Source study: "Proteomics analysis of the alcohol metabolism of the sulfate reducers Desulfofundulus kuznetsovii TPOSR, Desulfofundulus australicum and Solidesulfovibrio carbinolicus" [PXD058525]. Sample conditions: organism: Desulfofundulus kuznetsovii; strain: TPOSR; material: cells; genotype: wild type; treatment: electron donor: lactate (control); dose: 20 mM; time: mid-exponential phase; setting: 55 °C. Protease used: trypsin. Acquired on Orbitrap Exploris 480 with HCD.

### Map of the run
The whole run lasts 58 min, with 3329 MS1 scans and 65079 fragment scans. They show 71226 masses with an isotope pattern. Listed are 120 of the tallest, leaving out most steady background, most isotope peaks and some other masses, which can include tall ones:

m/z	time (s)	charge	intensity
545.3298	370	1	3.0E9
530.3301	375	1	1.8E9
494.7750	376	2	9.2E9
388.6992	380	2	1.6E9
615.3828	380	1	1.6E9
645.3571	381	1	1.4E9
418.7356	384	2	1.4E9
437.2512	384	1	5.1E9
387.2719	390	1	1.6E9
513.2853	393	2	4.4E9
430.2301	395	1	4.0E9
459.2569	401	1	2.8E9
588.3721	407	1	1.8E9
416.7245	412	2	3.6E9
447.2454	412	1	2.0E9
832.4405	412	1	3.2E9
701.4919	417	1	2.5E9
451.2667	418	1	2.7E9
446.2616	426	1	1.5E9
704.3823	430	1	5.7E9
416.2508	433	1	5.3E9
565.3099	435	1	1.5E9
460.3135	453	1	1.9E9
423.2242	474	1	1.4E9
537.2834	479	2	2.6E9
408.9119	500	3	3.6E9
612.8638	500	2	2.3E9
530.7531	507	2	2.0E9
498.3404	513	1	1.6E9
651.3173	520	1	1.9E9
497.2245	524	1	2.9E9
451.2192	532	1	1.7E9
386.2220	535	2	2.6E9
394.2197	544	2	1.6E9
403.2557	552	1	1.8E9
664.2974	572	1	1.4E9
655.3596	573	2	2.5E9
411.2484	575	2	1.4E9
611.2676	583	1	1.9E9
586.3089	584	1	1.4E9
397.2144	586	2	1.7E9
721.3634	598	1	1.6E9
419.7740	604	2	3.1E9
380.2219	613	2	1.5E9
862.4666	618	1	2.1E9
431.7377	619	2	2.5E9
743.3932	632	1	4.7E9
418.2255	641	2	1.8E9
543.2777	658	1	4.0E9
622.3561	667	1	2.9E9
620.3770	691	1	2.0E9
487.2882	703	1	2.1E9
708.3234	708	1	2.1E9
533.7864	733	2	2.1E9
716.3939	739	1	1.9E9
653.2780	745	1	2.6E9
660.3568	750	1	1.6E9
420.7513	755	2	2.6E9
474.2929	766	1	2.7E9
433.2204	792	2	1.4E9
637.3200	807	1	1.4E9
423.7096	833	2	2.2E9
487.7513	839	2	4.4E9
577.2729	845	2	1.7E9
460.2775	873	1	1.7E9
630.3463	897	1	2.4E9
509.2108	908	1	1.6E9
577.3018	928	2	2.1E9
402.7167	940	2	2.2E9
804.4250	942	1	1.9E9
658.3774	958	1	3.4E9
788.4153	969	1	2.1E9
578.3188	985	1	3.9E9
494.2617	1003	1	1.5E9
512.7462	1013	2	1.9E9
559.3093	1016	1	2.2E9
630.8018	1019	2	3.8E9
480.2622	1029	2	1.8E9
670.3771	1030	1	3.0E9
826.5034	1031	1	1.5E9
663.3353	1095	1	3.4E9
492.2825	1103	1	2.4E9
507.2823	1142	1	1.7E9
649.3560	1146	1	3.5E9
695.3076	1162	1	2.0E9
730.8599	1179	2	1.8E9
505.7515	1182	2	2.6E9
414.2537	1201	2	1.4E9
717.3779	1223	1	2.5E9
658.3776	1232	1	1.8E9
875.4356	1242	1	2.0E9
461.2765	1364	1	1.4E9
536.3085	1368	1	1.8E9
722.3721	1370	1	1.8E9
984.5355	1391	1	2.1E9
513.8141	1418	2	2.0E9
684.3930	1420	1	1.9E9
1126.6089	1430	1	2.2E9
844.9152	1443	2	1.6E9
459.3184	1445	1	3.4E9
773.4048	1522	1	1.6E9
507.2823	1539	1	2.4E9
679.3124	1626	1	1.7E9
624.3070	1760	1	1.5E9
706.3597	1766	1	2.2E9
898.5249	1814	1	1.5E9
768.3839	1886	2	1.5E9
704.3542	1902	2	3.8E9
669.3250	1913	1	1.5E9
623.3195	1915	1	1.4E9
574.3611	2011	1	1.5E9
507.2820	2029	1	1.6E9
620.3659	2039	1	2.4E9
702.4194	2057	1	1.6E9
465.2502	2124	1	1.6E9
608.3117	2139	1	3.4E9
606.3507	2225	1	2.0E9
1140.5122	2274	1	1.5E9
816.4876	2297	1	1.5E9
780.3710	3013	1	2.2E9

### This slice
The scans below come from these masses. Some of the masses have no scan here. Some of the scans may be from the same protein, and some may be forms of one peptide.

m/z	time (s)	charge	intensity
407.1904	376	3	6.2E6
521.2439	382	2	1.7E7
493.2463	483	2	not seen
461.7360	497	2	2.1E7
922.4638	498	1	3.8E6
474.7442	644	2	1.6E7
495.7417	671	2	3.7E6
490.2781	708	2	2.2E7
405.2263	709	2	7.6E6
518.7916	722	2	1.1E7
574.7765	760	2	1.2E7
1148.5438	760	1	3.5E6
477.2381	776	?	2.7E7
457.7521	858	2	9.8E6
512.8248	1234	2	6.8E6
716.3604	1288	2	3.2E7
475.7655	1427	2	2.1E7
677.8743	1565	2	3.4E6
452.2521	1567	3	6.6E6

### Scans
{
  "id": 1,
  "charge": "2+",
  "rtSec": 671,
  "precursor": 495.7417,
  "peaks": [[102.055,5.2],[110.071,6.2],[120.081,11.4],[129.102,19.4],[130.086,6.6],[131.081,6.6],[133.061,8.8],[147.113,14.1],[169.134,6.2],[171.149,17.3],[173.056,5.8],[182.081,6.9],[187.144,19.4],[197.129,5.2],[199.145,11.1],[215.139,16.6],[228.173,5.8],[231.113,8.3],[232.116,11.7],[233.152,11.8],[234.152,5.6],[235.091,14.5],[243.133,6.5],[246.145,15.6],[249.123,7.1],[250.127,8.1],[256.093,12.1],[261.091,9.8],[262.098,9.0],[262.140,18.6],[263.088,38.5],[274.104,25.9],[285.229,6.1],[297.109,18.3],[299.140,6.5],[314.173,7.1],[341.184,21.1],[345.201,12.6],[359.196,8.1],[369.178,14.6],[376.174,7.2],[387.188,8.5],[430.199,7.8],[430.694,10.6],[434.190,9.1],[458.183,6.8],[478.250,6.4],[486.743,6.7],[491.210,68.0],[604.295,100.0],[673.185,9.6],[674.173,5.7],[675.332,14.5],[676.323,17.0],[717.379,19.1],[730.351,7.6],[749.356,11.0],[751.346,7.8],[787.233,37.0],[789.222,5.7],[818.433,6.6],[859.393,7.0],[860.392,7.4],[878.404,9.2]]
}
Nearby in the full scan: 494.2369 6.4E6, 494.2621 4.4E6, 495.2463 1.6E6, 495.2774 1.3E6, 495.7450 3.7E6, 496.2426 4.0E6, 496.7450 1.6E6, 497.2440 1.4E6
Candidates, best first:
1. GDTILGGDDK (very high)
Source protein: Peptidase T-like protein (SAMN02745219_02233, A0A1M6I7I3, Desulfofundulus thermosubterraneus)
Peaks accounted for: 129.10 is y1-H2O; 130.09 is y1-NH3; 147.11 is y1; 173.06 is b2; 256.09 is b3-H2O; 262.14 is y2; 274.10 is b3; 359.20 is y7(2+); 369.18 is b4-H2O; 387.19 is b4; 434.19 is y4; 491.21 is y5; 604.30 is y6; 717.38 is y7; 818.43 is y8

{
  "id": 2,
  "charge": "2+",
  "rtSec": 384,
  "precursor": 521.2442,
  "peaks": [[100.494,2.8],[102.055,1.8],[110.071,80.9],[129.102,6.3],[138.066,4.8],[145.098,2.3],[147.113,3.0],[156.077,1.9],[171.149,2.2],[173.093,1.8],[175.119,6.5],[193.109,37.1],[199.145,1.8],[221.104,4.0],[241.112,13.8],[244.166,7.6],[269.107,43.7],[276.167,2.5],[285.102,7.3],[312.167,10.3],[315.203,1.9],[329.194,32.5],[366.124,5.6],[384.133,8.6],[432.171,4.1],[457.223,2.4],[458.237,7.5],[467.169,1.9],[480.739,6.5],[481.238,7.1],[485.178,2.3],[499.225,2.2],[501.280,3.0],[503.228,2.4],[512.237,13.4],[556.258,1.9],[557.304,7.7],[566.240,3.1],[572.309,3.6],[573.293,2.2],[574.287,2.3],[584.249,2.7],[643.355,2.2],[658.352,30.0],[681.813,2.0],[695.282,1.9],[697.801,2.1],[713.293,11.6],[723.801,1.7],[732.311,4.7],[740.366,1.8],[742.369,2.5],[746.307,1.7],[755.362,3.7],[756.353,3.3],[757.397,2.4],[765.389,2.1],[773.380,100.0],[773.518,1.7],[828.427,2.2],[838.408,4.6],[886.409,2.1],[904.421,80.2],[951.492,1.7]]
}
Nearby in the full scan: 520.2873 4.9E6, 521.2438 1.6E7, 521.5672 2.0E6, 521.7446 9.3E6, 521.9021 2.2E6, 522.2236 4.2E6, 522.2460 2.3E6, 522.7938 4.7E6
Candidates, best first:
1. HMDTVEPGR (very high)
Source protein: Peptidase T-like protein (SAMN02745219_02233, A0A1M6I7I3, Desulfofundulus thermosubterraneus)
Peaks accounted for: 102.06 is Imm-E; 110.07 is Imm-H; 175.12 is y1; 241.11 is a2; 269.11 is b2; 312.17 is y3-NH3; 329.19 is y3; 366.12 is b3-H2O; 384.13 is b3; 458.24 is y4; 467.17 is b4-H2O; 485.18 is b4; 512.24 is precursor-H2O(2+); 556.26 is a5; 557.30 is y5; 566.24 is b5-H2O; 584.25 is b5; 658.35 is y6; 695.28 is b6-H2O; 713.29 is b6; 755.36 is y7-H2O; 756.35 is y7-NH3; 773.38 is y7; 886.41 is y8-H2O; 904.42 is y8

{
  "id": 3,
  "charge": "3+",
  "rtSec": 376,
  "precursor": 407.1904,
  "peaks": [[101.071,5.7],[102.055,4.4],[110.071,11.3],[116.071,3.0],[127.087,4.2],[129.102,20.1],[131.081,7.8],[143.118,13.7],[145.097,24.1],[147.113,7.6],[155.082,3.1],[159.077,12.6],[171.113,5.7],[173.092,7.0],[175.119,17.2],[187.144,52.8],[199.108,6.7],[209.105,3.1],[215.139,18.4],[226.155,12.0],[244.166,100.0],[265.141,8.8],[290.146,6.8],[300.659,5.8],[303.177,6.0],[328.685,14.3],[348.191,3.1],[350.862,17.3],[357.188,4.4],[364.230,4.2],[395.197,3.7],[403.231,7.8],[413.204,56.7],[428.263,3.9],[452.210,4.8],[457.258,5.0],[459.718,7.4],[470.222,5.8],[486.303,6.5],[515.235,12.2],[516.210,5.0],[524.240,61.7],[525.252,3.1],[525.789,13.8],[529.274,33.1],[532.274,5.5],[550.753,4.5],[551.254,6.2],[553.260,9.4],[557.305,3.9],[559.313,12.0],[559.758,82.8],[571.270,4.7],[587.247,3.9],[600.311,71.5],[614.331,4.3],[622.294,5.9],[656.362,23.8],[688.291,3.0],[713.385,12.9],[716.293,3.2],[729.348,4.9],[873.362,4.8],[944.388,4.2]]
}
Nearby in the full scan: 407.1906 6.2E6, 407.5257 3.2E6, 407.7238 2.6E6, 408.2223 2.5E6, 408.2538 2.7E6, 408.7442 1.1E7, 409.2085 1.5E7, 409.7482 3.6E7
Candidates, best first:
1. TAERDN(+0.98)EIDR (very high)
Source protein: ATP synthase epsilon chain (atpC, A0A1M6HP96, Desulfofundulus thermosubterraneus)
Peaks accounted for: 102.06 is Imm-E; 145.10 is a2; 155.08 is b2-H2O; 173.09 is b2; 175.12 is y1; 290.15 is y2; 357.19 is int AER; 403.23 is y3; 459.72 is y7(2+); 515.24 is y8-H2O(2+); 516.21 is int ERDN(+0.98); 524.24 is y8(2+); 532.27 is y4; 550.75 is y9-H2O(2+); 559.76 is y9(2+); 688.29 is b6

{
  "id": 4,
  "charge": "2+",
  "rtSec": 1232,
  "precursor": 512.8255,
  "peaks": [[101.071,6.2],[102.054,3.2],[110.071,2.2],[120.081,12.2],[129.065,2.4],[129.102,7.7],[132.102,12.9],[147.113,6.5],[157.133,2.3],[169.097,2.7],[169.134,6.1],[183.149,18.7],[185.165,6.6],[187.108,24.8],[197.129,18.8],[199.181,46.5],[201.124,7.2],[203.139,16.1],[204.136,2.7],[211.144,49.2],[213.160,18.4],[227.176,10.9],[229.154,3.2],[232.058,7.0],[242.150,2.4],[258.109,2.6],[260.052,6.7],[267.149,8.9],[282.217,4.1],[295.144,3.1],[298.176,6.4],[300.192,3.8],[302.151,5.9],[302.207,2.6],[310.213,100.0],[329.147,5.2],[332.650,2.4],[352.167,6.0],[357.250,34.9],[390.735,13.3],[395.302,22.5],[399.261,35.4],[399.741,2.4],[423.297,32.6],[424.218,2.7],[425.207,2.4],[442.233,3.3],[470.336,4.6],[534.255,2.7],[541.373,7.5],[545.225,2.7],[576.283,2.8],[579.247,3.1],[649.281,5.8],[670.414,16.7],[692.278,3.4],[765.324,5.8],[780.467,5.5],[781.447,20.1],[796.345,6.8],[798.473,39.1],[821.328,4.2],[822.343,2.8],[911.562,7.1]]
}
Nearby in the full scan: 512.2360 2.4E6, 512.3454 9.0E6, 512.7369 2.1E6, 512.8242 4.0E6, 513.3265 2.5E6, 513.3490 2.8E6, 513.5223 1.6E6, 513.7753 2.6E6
Candidates, best first:
1. LIQEALPIK (very high)
Source protein: Cyclophilin TM1367-like domain-containing protein (SAMN02745219_01344, A0A1M6EZX6, Desulfofundulus thermosubterraneus)
Peaks accounted for: 101.07 is Imm-Q; 102.05 is Imm-E; 129.10 is y1-H2O; 147.11 is y1; 199.18 is a2; 227.18 is b2; 329.15 is int QEA; 357.25 is y3; 390.74 is y7-H2O(2+); 399.74 is y7(2+); 442.23 is int IQEA; 470.34 is y4; 541.37 is y5; 670.41 is y6; 780.47 is y7-H2O; 781.45 is y7-NH3; 798.47 is y7; 911.56 is y8

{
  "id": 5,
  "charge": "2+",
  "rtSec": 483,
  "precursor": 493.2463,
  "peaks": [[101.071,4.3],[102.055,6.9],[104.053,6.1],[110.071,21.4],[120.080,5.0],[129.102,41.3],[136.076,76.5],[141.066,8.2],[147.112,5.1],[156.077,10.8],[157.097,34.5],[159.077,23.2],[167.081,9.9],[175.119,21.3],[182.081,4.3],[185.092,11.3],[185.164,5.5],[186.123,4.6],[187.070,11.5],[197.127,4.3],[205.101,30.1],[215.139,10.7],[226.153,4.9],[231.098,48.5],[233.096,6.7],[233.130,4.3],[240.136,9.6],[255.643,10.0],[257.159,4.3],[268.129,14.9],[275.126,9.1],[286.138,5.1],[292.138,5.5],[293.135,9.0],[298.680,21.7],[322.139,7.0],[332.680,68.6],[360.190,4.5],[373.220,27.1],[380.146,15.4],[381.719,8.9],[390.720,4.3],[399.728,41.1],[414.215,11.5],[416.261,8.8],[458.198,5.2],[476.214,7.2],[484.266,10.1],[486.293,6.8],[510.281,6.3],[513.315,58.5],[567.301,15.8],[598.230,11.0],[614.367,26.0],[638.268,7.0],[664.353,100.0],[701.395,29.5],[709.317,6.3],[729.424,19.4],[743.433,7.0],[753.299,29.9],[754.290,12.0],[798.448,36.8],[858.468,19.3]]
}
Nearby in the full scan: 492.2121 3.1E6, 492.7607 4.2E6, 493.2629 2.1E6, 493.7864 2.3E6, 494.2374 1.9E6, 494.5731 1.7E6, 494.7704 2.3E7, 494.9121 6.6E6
Candidates, best first:
1. TGYPGHPTR (very high)
Source protein: NADH-quinone oxidoreductase subunit C (SAMN02745219_02981, A0A1M6KVJ9, Desulfofundulus thermosubterraneus)
Peaks accounted for: 110.07 is Imm-H; 136.08 is Imm-Y; 141.07 is b2-H2O; 159.08 is b2; 175.12 is y1; 255.64 is y4(2+); 322.14 is b3; 332.68 is y6(2+); 373.22 is y3; 414.22 is y7(2+); 476.21 is b5; 510.28 is y4; 567.30 is y5; 664.35 is y6

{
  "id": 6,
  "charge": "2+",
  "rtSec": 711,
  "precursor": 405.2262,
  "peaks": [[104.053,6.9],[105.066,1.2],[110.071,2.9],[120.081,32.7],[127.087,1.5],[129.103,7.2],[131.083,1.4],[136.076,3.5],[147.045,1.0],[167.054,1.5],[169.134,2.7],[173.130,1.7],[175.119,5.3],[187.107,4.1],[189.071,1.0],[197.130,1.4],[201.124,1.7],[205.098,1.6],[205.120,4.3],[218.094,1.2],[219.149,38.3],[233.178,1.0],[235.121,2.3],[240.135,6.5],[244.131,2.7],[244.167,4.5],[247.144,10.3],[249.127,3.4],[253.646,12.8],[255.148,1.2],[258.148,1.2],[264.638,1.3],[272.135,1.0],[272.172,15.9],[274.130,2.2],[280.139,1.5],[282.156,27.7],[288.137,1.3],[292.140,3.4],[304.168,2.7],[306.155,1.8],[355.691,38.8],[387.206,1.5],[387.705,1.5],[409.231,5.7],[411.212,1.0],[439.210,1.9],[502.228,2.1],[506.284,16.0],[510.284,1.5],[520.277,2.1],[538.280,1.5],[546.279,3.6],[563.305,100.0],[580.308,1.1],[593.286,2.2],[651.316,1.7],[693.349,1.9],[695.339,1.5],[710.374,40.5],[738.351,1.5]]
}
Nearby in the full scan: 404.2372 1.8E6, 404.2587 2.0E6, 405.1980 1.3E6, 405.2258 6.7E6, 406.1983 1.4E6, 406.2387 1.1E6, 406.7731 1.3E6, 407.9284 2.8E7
Candidates, best first:
1. VFGPHPR (very high)
Source protein: Large ribosomal subunit protein uL4 (rplD, A0A1M6G7V7, Desulfofundulus thermosubterraneus)
Peaks accounted for: 110.07 is Imm-H; 120.08 is Imm-F; 175.12 is y1; 205.10 is int FG; 219.15 is a2; 235.12 is int PH; 247.14 is b2; 253.65 is y4(2+); 255.15 is y2-NH3; 272.17 is y2; 282.16 is y5(2+); 292.14 is int GPH; 304.17 is b3; 355.69 is y6(2+); 409.23 is y3; 439.21 is int FGPH; 506.28 is y4; 510.28 is a5; 538.28 is b5; 546.28 is y5-NH3; 563.31 is y5; 693.35 is y6-NH3; 710.37 is y6

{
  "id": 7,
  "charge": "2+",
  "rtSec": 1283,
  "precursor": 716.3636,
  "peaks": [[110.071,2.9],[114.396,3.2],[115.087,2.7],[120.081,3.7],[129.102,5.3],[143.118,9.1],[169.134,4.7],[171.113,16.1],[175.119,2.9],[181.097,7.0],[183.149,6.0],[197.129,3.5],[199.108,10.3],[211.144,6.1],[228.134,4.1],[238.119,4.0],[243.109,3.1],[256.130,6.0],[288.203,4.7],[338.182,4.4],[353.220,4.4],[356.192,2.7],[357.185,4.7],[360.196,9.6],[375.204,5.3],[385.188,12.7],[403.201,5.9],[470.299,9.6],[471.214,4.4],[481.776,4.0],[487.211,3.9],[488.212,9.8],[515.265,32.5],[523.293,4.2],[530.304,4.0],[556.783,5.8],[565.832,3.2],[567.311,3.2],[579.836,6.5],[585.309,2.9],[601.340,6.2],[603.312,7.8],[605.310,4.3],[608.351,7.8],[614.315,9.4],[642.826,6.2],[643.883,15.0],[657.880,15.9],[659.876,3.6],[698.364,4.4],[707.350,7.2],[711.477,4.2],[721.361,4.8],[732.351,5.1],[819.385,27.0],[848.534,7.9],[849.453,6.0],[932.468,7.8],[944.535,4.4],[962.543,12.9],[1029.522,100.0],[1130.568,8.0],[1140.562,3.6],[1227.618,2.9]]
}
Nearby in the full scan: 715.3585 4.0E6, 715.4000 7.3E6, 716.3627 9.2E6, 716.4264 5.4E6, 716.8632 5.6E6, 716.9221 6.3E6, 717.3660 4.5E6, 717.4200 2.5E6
Candidates, best first:
1. FGPTPISEGEEIR (very high)
Source protein: Cyclophilin TM1367-like domain-containing protein (SAMN02745219_01344, A0A1M6EZX6, Desulfofundulus thermosubterraneus)
Peaks accounted for: 120.08 is Imm-F; 171.11 is int PT-CO; 175.12 is y1; 181.10 is int PT-H2O; 183.15 is int PI-CO; 199.11 is int PT; 211.14 is int PI; 238.12 is int GPT-H2O; 256.13 is int GPT; 288.20 is y2; 375.20 is a4; 385.19 is b4-H2O; 403.20 is b4; 515.27 is y9(2+); 556.78 is y10-H2O(2+); 603.31 is y5; 605.31 is y11-H2O(2+); 614.32 is y11(2+); 642.83 is y12(2+); 707.35 is precursor-H2O(2+); 732.35 is y6; 819.39 is y7; 932.47 is y8; 1029.52 is y9; 1130.57 is y10; 1227.62 is y11

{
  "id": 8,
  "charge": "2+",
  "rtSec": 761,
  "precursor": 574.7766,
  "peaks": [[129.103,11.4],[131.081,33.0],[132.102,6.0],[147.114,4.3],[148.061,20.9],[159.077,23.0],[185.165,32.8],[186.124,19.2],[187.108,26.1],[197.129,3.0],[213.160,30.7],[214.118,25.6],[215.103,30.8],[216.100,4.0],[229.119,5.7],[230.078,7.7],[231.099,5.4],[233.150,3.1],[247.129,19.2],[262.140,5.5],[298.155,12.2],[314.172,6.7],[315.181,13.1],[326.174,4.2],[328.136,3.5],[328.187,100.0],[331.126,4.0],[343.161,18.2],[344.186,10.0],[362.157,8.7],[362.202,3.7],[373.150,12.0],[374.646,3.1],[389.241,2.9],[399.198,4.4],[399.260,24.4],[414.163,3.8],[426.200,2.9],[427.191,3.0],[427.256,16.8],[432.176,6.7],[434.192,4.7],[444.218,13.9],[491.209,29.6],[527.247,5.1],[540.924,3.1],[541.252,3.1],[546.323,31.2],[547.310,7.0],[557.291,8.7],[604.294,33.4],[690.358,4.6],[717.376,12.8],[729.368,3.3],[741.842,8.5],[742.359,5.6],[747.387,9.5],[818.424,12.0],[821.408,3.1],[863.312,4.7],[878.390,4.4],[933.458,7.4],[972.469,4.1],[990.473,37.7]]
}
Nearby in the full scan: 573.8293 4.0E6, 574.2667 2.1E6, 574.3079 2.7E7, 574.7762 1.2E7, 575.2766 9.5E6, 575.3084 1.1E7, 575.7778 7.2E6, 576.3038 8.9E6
Compared with scan 1, the neutral mass is about 158.07 Da heavier. The peaks in common include that scan's y1, y2, y4, y5, y6, y7 and y8. Moved by the same mass: scan 1's b2 to 331.13 (b4 here), b3 to 432.18 (b5 here).
Candidates, best first:
1. SAGDTILGGDDK (very high)
Source protein: Peptidase T-like protein (SAMN02745219_02233, A0A1M6I7I3, Desulfofundulus thermosubterraneus)
Peaks accounted for: 129.10 is y1-H2O; 131.08 is a2; 147.11 is y1; 159.08 is b2; 216.10 is b3; 230.08 is int GGD; 262.14 is y2; 331.13 is b4; 343.16 is int LGGD; 414.16 is b5-H2O; 432.18 is b5; 434.19 is y4; 491.21 is y5; 527.25 is b6-H2O; 604.29 is y6; 717.38 is y7; 818.42 is y8; 933.46 is y9; 972.47 is y10-H2O; 990.47 is y10

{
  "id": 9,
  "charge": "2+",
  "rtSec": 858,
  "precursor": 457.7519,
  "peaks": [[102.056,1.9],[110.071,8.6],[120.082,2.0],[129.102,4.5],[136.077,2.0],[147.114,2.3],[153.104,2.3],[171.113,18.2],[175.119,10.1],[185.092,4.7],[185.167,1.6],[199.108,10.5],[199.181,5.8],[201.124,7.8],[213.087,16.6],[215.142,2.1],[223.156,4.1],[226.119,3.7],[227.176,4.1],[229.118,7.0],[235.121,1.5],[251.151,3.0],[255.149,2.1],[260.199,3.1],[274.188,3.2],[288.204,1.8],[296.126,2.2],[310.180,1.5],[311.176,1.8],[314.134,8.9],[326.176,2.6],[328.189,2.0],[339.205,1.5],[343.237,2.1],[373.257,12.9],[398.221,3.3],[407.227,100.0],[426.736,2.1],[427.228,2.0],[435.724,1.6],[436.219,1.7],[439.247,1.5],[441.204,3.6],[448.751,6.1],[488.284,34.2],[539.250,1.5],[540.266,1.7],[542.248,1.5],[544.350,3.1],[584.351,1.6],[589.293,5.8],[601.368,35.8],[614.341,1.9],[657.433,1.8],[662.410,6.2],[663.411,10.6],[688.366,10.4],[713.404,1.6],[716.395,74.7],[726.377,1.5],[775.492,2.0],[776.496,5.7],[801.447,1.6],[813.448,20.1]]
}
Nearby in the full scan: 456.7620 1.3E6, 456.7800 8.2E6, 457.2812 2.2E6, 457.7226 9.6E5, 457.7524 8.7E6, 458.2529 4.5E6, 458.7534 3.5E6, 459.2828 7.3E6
Candidates, best first:
1. TPDIDVVR (very high)
Source protein: ATP synthase epsilon chain (atpC, A0A1M6HP96, Desulfofundulus thermosubterraneus)
Peaks accounted for: 171.11 is a2; 175.12 is y1; 185.09 is int PD-CO; 199.11 is b2; 201.12 is int DI-CO; 213.09 is int PD; 229.12 is int DI; 274.19 is y2; 296.13 is b3-H2O; 314.13 is b3; 328.19 is int IDV; 373.26 is y3; 398.22 is y7-H2O(2+); 407.23 is y7(2+); 448.75 is precursor-H2O(2+); 488.28 is y4; 540.27 is int PDIDV; 542.25 is b5; 601.37 is y5; 716.40 is y6; 813.45 is y7

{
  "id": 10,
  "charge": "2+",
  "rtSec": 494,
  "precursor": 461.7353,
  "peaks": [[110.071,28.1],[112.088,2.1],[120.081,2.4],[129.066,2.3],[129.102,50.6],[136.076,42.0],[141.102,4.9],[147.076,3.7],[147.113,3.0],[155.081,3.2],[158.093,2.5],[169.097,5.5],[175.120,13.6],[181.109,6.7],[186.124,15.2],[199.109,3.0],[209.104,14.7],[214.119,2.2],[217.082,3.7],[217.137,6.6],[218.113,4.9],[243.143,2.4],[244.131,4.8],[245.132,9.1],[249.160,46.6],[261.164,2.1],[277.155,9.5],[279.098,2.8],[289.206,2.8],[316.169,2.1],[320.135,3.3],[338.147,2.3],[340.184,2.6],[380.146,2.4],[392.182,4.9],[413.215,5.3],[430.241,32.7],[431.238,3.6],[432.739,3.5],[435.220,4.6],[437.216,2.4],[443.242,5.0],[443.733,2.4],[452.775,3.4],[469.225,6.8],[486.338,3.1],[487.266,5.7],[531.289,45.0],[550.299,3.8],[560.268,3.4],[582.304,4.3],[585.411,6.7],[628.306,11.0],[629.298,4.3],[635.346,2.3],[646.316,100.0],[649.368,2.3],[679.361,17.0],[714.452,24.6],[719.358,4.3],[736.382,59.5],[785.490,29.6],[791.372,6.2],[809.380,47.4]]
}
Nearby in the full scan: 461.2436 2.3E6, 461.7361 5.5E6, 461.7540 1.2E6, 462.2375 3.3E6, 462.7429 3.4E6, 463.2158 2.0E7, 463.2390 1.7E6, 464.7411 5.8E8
Candidates, best first:
1. IYDTPTGR (very high)
Source protein: Cyclophilin TM1367-like domain-containing protein (SAMN02745219_01344, A0A1M6EZX6, Desulfofundulus thermosubterraneus)
Peaks accounted for: 112.09 is Imm-R-NH3; 136.08 is Imm-Y; 158.09 is y1-NH3; 175.12 is y1; 199.11 is int TP; 217.08 is int DT; 249.16 is a2; 277.16 is b2; 279.10 is int YD; 380.15 is int YDT; 392.18 is b3; 413.22 is y4-NH3; 430.24 is y4; 531.29 is y5; 628.31 is y6-H2O; 646.32 is y6; 791.37 is y7-H2O; 809.38 is y7

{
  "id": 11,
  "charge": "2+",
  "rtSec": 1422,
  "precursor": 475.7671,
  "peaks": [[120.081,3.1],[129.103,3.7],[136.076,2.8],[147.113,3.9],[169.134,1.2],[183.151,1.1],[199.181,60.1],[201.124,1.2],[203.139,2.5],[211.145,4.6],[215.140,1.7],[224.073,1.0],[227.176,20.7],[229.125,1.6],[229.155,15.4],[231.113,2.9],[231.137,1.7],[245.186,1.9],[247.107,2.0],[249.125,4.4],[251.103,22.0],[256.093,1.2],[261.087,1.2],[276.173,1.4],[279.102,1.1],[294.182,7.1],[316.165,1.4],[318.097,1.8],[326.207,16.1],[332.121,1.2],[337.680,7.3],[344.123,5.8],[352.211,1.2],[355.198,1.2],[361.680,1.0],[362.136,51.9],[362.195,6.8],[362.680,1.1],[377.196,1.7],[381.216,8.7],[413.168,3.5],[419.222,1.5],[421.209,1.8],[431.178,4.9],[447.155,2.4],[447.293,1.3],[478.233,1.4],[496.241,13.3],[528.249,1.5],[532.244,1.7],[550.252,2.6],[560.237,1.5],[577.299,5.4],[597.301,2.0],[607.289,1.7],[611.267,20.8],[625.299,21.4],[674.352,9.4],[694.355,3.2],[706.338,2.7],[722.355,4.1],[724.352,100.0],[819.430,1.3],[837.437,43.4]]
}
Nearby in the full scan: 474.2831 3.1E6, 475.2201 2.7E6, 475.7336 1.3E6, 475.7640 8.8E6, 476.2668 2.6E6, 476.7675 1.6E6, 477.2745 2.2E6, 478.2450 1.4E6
Candidates, best first:
1. ILLDDSFK (high)
Source protein: NADH-quinone oxidoreductase subunit C (SAMN02745219_02981, A0A1M6KVJ9, Desulfofundulus thermosubterraneus)
Peaks accounted for: 120.08 is Imm-F; 129.10 is y1-H2O; 147.11 is y1; 199.18 is a2; 227.18 is b2; 276.17 is y2-H2O; 294.18 is y2; 362.68 is y6(2+); 381.22 is y3; 419.22 is y7(2+); 431.18 is int LDDS; 478.23 is y4-H2O; 496.24 is y4; 611.27 is y5; 706.34 is y6-H2O; 724.35 is y6; 819.43 is y7-H2O; 837.44 is y7

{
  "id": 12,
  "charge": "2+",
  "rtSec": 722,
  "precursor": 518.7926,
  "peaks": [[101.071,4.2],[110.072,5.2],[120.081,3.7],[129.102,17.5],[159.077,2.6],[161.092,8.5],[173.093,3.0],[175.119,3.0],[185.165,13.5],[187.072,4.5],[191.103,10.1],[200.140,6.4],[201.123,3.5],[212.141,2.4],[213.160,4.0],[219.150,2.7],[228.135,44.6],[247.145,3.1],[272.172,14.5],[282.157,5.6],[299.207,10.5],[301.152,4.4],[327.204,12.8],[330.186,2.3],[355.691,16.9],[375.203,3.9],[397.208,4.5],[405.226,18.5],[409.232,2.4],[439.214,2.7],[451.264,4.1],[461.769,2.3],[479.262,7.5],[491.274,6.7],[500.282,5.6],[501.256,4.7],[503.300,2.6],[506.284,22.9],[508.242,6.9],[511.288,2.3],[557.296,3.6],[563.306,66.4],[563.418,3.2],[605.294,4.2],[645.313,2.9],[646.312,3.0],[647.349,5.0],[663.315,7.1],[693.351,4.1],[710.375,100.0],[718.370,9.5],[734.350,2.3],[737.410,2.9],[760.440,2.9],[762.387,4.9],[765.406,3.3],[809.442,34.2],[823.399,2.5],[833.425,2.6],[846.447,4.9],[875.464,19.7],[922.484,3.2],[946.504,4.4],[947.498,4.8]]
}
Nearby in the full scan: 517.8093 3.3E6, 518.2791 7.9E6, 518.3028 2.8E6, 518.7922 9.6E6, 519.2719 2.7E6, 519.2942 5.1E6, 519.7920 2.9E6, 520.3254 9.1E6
Against scan 6, the neutral mass is about 227.13 Da heavier. The peaks in common include that scan's y1, y2, y3, y4, y5, y5(2+), y6 and y6(2+). Moved by the same mass: that scan's b5 to 765.41 (b8 here).
Candidates, best first:
1. GGIVFGPHPR (high)
Source protein: Large ribosomal subunit protein uL4 (rplD, A0A1M6G7V7, Desulfofundulus thermosubterraneus)
Peaks accounted for: 110.07 is Imm-H; 120.08 is Imm-F; 175.12 is y1; 185.17 is int IV-CO; 200.14 is a3; 213.16 is int IV; 219.15 is int VF-CO; 228.14 is b3; 247.15 is int VF; 272.17 is y2; 282.16 is y5(2+); 299.21 is a4; 327.20 is b4; 355.69 is y6(2+); 405.23 is y7(2+); 409.23 is y3; 461.77 is y8(2+); 506.28 is y4; 563.31 is y5; 693.35 is y6-NH3; 710.38 is y6; 737.41 is a8; 765.41 is b8; 809.44 is y7

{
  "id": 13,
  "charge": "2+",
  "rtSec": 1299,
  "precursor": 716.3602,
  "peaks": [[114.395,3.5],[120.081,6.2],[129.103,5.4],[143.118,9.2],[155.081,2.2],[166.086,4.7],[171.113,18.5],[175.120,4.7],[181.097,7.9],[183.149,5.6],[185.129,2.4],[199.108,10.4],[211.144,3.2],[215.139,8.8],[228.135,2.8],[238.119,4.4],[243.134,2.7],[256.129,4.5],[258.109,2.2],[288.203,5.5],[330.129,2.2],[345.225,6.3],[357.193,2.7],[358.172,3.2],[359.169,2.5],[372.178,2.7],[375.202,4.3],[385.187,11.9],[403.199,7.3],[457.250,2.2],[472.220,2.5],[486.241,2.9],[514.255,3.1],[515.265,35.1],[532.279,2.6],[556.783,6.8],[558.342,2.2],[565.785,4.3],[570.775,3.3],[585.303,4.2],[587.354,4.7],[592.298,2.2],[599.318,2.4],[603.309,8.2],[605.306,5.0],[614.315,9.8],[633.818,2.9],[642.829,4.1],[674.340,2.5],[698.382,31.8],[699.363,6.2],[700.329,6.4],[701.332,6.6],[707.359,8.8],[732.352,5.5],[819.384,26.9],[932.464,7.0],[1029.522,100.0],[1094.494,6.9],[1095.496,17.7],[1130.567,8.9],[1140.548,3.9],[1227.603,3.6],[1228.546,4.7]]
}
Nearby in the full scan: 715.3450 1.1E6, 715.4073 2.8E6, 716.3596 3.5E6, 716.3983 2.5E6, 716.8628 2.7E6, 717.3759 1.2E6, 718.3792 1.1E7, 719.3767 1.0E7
Same precursor as scan 7 and at about the same time. Shared peaks include that scan's y6, y7, y8, y9, y9(2+), y10, y11(2+) and y12(2+).
Candidates, best first:
1. FGPTPISEGEEIR (very high)
Source protein: Cyclophilin TM1367-like domain-containing protein (SAMN02745219_01344, A0A1M6EZX6, Desulfofundulus thermosubterraneus)
Peaks accounted for: 120.08 is Imm-F; 155.08 is int GP; 171.11 is int PT-CO; 175.12 is y1; 181.10 is int PT-H2O; 183.15 is int PI-CO; 199.11 is int PT; 211.14 is int PI; 215.14 is int EI-CO; 238.12 is int GPT-H2O; 243.13 is int EI; 256.13 is int GPT; 288.20 is y2; 372.18 is int EEI; 375.20 is a4; 385.19 is b4-H2O; 403.20 is b4; 515.27 is y9(2+); 556.78 is y10-H2O(2+); 565.79 is y10(2+); 585.30 is y5-H2O; 603.31 is y5; 605.31 is y11-H2O(2+); 614.32 is y11(2+); 633.82 is y12-H2O(2+); 642.83 is y12(2+); 707.36 is precursor-H2O(2+); 732.35 is y6; 819.38 is y7; 932.46 is y8; 1029.52 is y9; 1130.57 is y10

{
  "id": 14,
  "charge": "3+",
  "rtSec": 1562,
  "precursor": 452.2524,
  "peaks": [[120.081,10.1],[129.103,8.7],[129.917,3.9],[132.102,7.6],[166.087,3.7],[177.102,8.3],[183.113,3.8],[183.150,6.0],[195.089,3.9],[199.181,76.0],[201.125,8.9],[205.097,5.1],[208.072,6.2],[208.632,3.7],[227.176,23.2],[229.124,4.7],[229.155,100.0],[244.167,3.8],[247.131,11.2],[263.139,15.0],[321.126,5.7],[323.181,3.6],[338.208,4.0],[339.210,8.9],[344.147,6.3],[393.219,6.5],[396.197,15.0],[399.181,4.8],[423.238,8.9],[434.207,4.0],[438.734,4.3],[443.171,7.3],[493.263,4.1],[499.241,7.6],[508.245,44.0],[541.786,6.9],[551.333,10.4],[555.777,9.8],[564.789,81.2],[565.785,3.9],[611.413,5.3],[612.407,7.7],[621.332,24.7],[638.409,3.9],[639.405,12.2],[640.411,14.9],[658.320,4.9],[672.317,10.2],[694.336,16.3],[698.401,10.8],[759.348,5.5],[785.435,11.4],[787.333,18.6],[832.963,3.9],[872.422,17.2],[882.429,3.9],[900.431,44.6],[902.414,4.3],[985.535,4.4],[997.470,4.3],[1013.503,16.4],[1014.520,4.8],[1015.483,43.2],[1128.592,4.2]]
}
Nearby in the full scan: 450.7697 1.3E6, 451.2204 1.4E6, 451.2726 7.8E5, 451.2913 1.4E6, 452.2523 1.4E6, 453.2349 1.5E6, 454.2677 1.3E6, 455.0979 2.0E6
Relative to scan 11, this peptide measures about 404.22 Da heavier. Shared peaks include that scan's b2. Shifted by that mass, divided by the ion's charge: that scan's y1 to 551.33 (y5 here), y2 to 698.40 (y6 here), y3 to 785.44 (y7 here), y5 to 1015.48 (y9 here), y6(2+) to 564.79 (y10(2+) here).
Candidates, best first:
1. ILLDDSFKGHPL (very high)
Source protein: NADH-quinone oxidoreductase subunit C (SAMN02745219_02981, A0A1M6KVJ9, Desulfofundulus thermosubterraneus)
Peaks accounted for: 120.08 is Imm-F; 132.10 is y1; 195.09 is int GH; 199.18 is a2; 227.18 is b2; 229.16 is y2; 323.18 is int KGH; 344.15 is int LDD; 393.22 is y7(2+); 423.24 is y4; 499.24 is y9-H2O(2+); 508.25 is y9(2+); 551.33 is y5; 555.78 is y10-H2O(2+); 564.79 is y10(2+); 621.33 is y11(2+); 698.40 is y6; 785.44 is y7; 997.47 is y9-H2O; 1015.48 is y9

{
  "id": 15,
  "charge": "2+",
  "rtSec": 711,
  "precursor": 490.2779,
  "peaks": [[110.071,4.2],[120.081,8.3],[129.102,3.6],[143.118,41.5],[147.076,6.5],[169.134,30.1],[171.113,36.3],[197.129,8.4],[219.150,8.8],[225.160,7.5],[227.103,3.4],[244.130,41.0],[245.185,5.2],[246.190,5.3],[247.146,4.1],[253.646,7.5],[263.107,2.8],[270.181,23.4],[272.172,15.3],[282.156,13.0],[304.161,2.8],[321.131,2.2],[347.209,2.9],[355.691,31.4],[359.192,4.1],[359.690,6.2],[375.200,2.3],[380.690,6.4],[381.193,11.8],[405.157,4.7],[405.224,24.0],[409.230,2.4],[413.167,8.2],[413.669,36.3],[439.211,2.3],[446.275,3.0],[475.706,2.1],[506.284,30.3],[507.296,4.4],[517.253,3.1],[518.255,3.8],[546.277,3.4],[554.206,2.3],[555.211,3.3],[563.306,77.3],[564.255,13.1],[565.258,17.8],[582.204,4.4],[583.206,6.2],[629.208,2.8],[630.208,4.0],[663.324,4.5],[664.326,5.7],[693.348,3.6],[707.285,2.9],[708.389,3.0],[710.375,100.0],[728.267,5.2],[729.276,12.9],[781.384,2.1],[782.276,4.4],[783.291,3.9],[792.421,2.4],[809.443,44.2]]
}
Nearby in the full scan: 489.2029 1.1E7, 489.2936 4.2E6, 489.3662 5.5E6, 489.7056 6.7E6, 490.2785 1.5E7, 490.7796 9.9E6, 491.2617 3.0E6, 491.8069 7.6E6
Against scan 12, the neutral mass is about 57.03 Da lighter. The peaks in common include scan 12's y3, y4, y5, y5(2+), y6, y6(2+), y7 and y7(2+). Moved by the same mass: that scan's b4 to 270.18 (b3 here), b8 to 708.39 (b7 here).
Candidates, best first:
1. GIVFGPHPR (very high)
Source protein: Large ribosomal subunit protein uL4 (rplD, A0A1M6G7V7, Desulfofundulus thermosubterraneus)
Peaks accounted for: 110.07 is Imm-H; 120.08 is Imm-F; 143.12 is a2; 171.11 is b2; 219.15 is int VF-CO; 247.15 is int VF; 253.65 is y4(2+); 270.18 is b3; 272.17 is y2; 282.16 is y5(2+); 355.69 is y6(2+); 405.22 is y7(2+); 409.23 is y3; 439.21 is int FGPH; 506.28 is y4; 546.28 is y5-NH3; 563.31 is y5; 693.35 is y6-NH3; 708.39 is b7; 710.38 is y6; 792.42 is y7-NH3; 809.44 is y7

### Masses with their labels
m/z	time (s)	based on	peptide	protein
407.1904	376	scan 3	TAERDN(+0.98)EIDR	atpC
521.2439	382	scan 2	HMDTVEPGR	Peptidase T-like protein (A0A1M6I7I3)
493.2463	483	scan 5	TGYPGHPTR	NADH-quinone oxidoreductase subunit C (A0A1M6KVJ9)
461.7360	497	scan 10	IYDTPTGR	Cyclophilin TM1367-like domain-containing protein (A0A1M6EZX6)
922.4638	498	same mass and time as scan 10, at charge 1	IYDTPTGR	Cyclophilin TM1367-like domain-containing protein (A0A1M6EZX6)
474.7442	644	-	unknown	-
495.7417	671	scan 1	GDTILGGDDK	Peptidase T-like protein (A0A1M6I7I3)
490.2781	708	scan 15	GIVFGPHPR	rplD
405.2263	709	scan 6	VFGPHPR	rplD
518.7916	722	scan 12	GGIVFGPHPR	rplD
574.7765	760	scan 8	SAGDTILGGDDK	Peptidase T-like protein (A0A1M6I7I3)
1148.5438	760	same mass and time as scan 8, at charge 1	SAGDTILGGDDK	Peptidase T-like protein (A0A1M6I7I3)
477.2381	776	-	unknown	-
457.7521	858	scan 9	TPDIDVVR	atpC
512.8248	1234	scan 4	LIQEALPIK	Cyclophilin TM1367-like domain-containing protein (A0A1M6EZX6)
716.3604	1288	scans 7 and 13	FGPTPISEGEEIR	Cyclophilin TM1367-like domain-containing protein (A0A1M6EZX6)
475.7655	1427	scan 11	ILLDDSFK	NADH-quinone oxidoreductase subunit C (A0A1M6KVJ9)
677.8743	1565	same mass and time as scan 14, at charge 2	ILLDDSFKGHPL	NADH-quinone oxidoreductase subunit C (A0A1M6KVJ9)
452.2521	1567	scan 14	ILLDDSFKGHPL	NADH-quinone oxidoreductase subunit C (A0A1M6KVJ9)

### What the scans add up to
- Scans 1, 2 and 8: 3 peptides of Peptidase T-like protein (SAMN02745219_02233, A0A1M6I7I3, Desulfofundulus thermosubterraneus). These scans cover residues 76-84 and 97-108 of its 371 residues.
- Scans 3 and 9: 2 peptides of ATP synthase epsilon chain (atpC, A0A1M6HP96, Desulfofundulus thermosubterraneus). These scans cover residues 83-92 and 110-117 of its 133 residues.
- Scans 4, 7, 10 and 13: 3 peptides of Cyclophilin TM1367-like domain-containing protein (SAMN02745219_01344, A0A1M6EZX6, Desulfofundulus thermosubterraneus). These scans cover residues 16-32 and 78-90 of its 122 residues.
- Scans 5, 11 and 14: 3 peptides of NADH-quinone oxidoreductase subunit C (SAMN02745219_02981, A0A1M6KVJ9, Desulfofundulus thermosubterraneus). These scans cover residues 121-141 of its 152 residues.
- Scans 6, 12 and 15: 3 peptides of Large ribosomal subunit protein uL4 (rplD, A0A1M6G7V7, Desulfofundulus thermosubterraneus). These scans cover residues 86-95 of its 208 residues.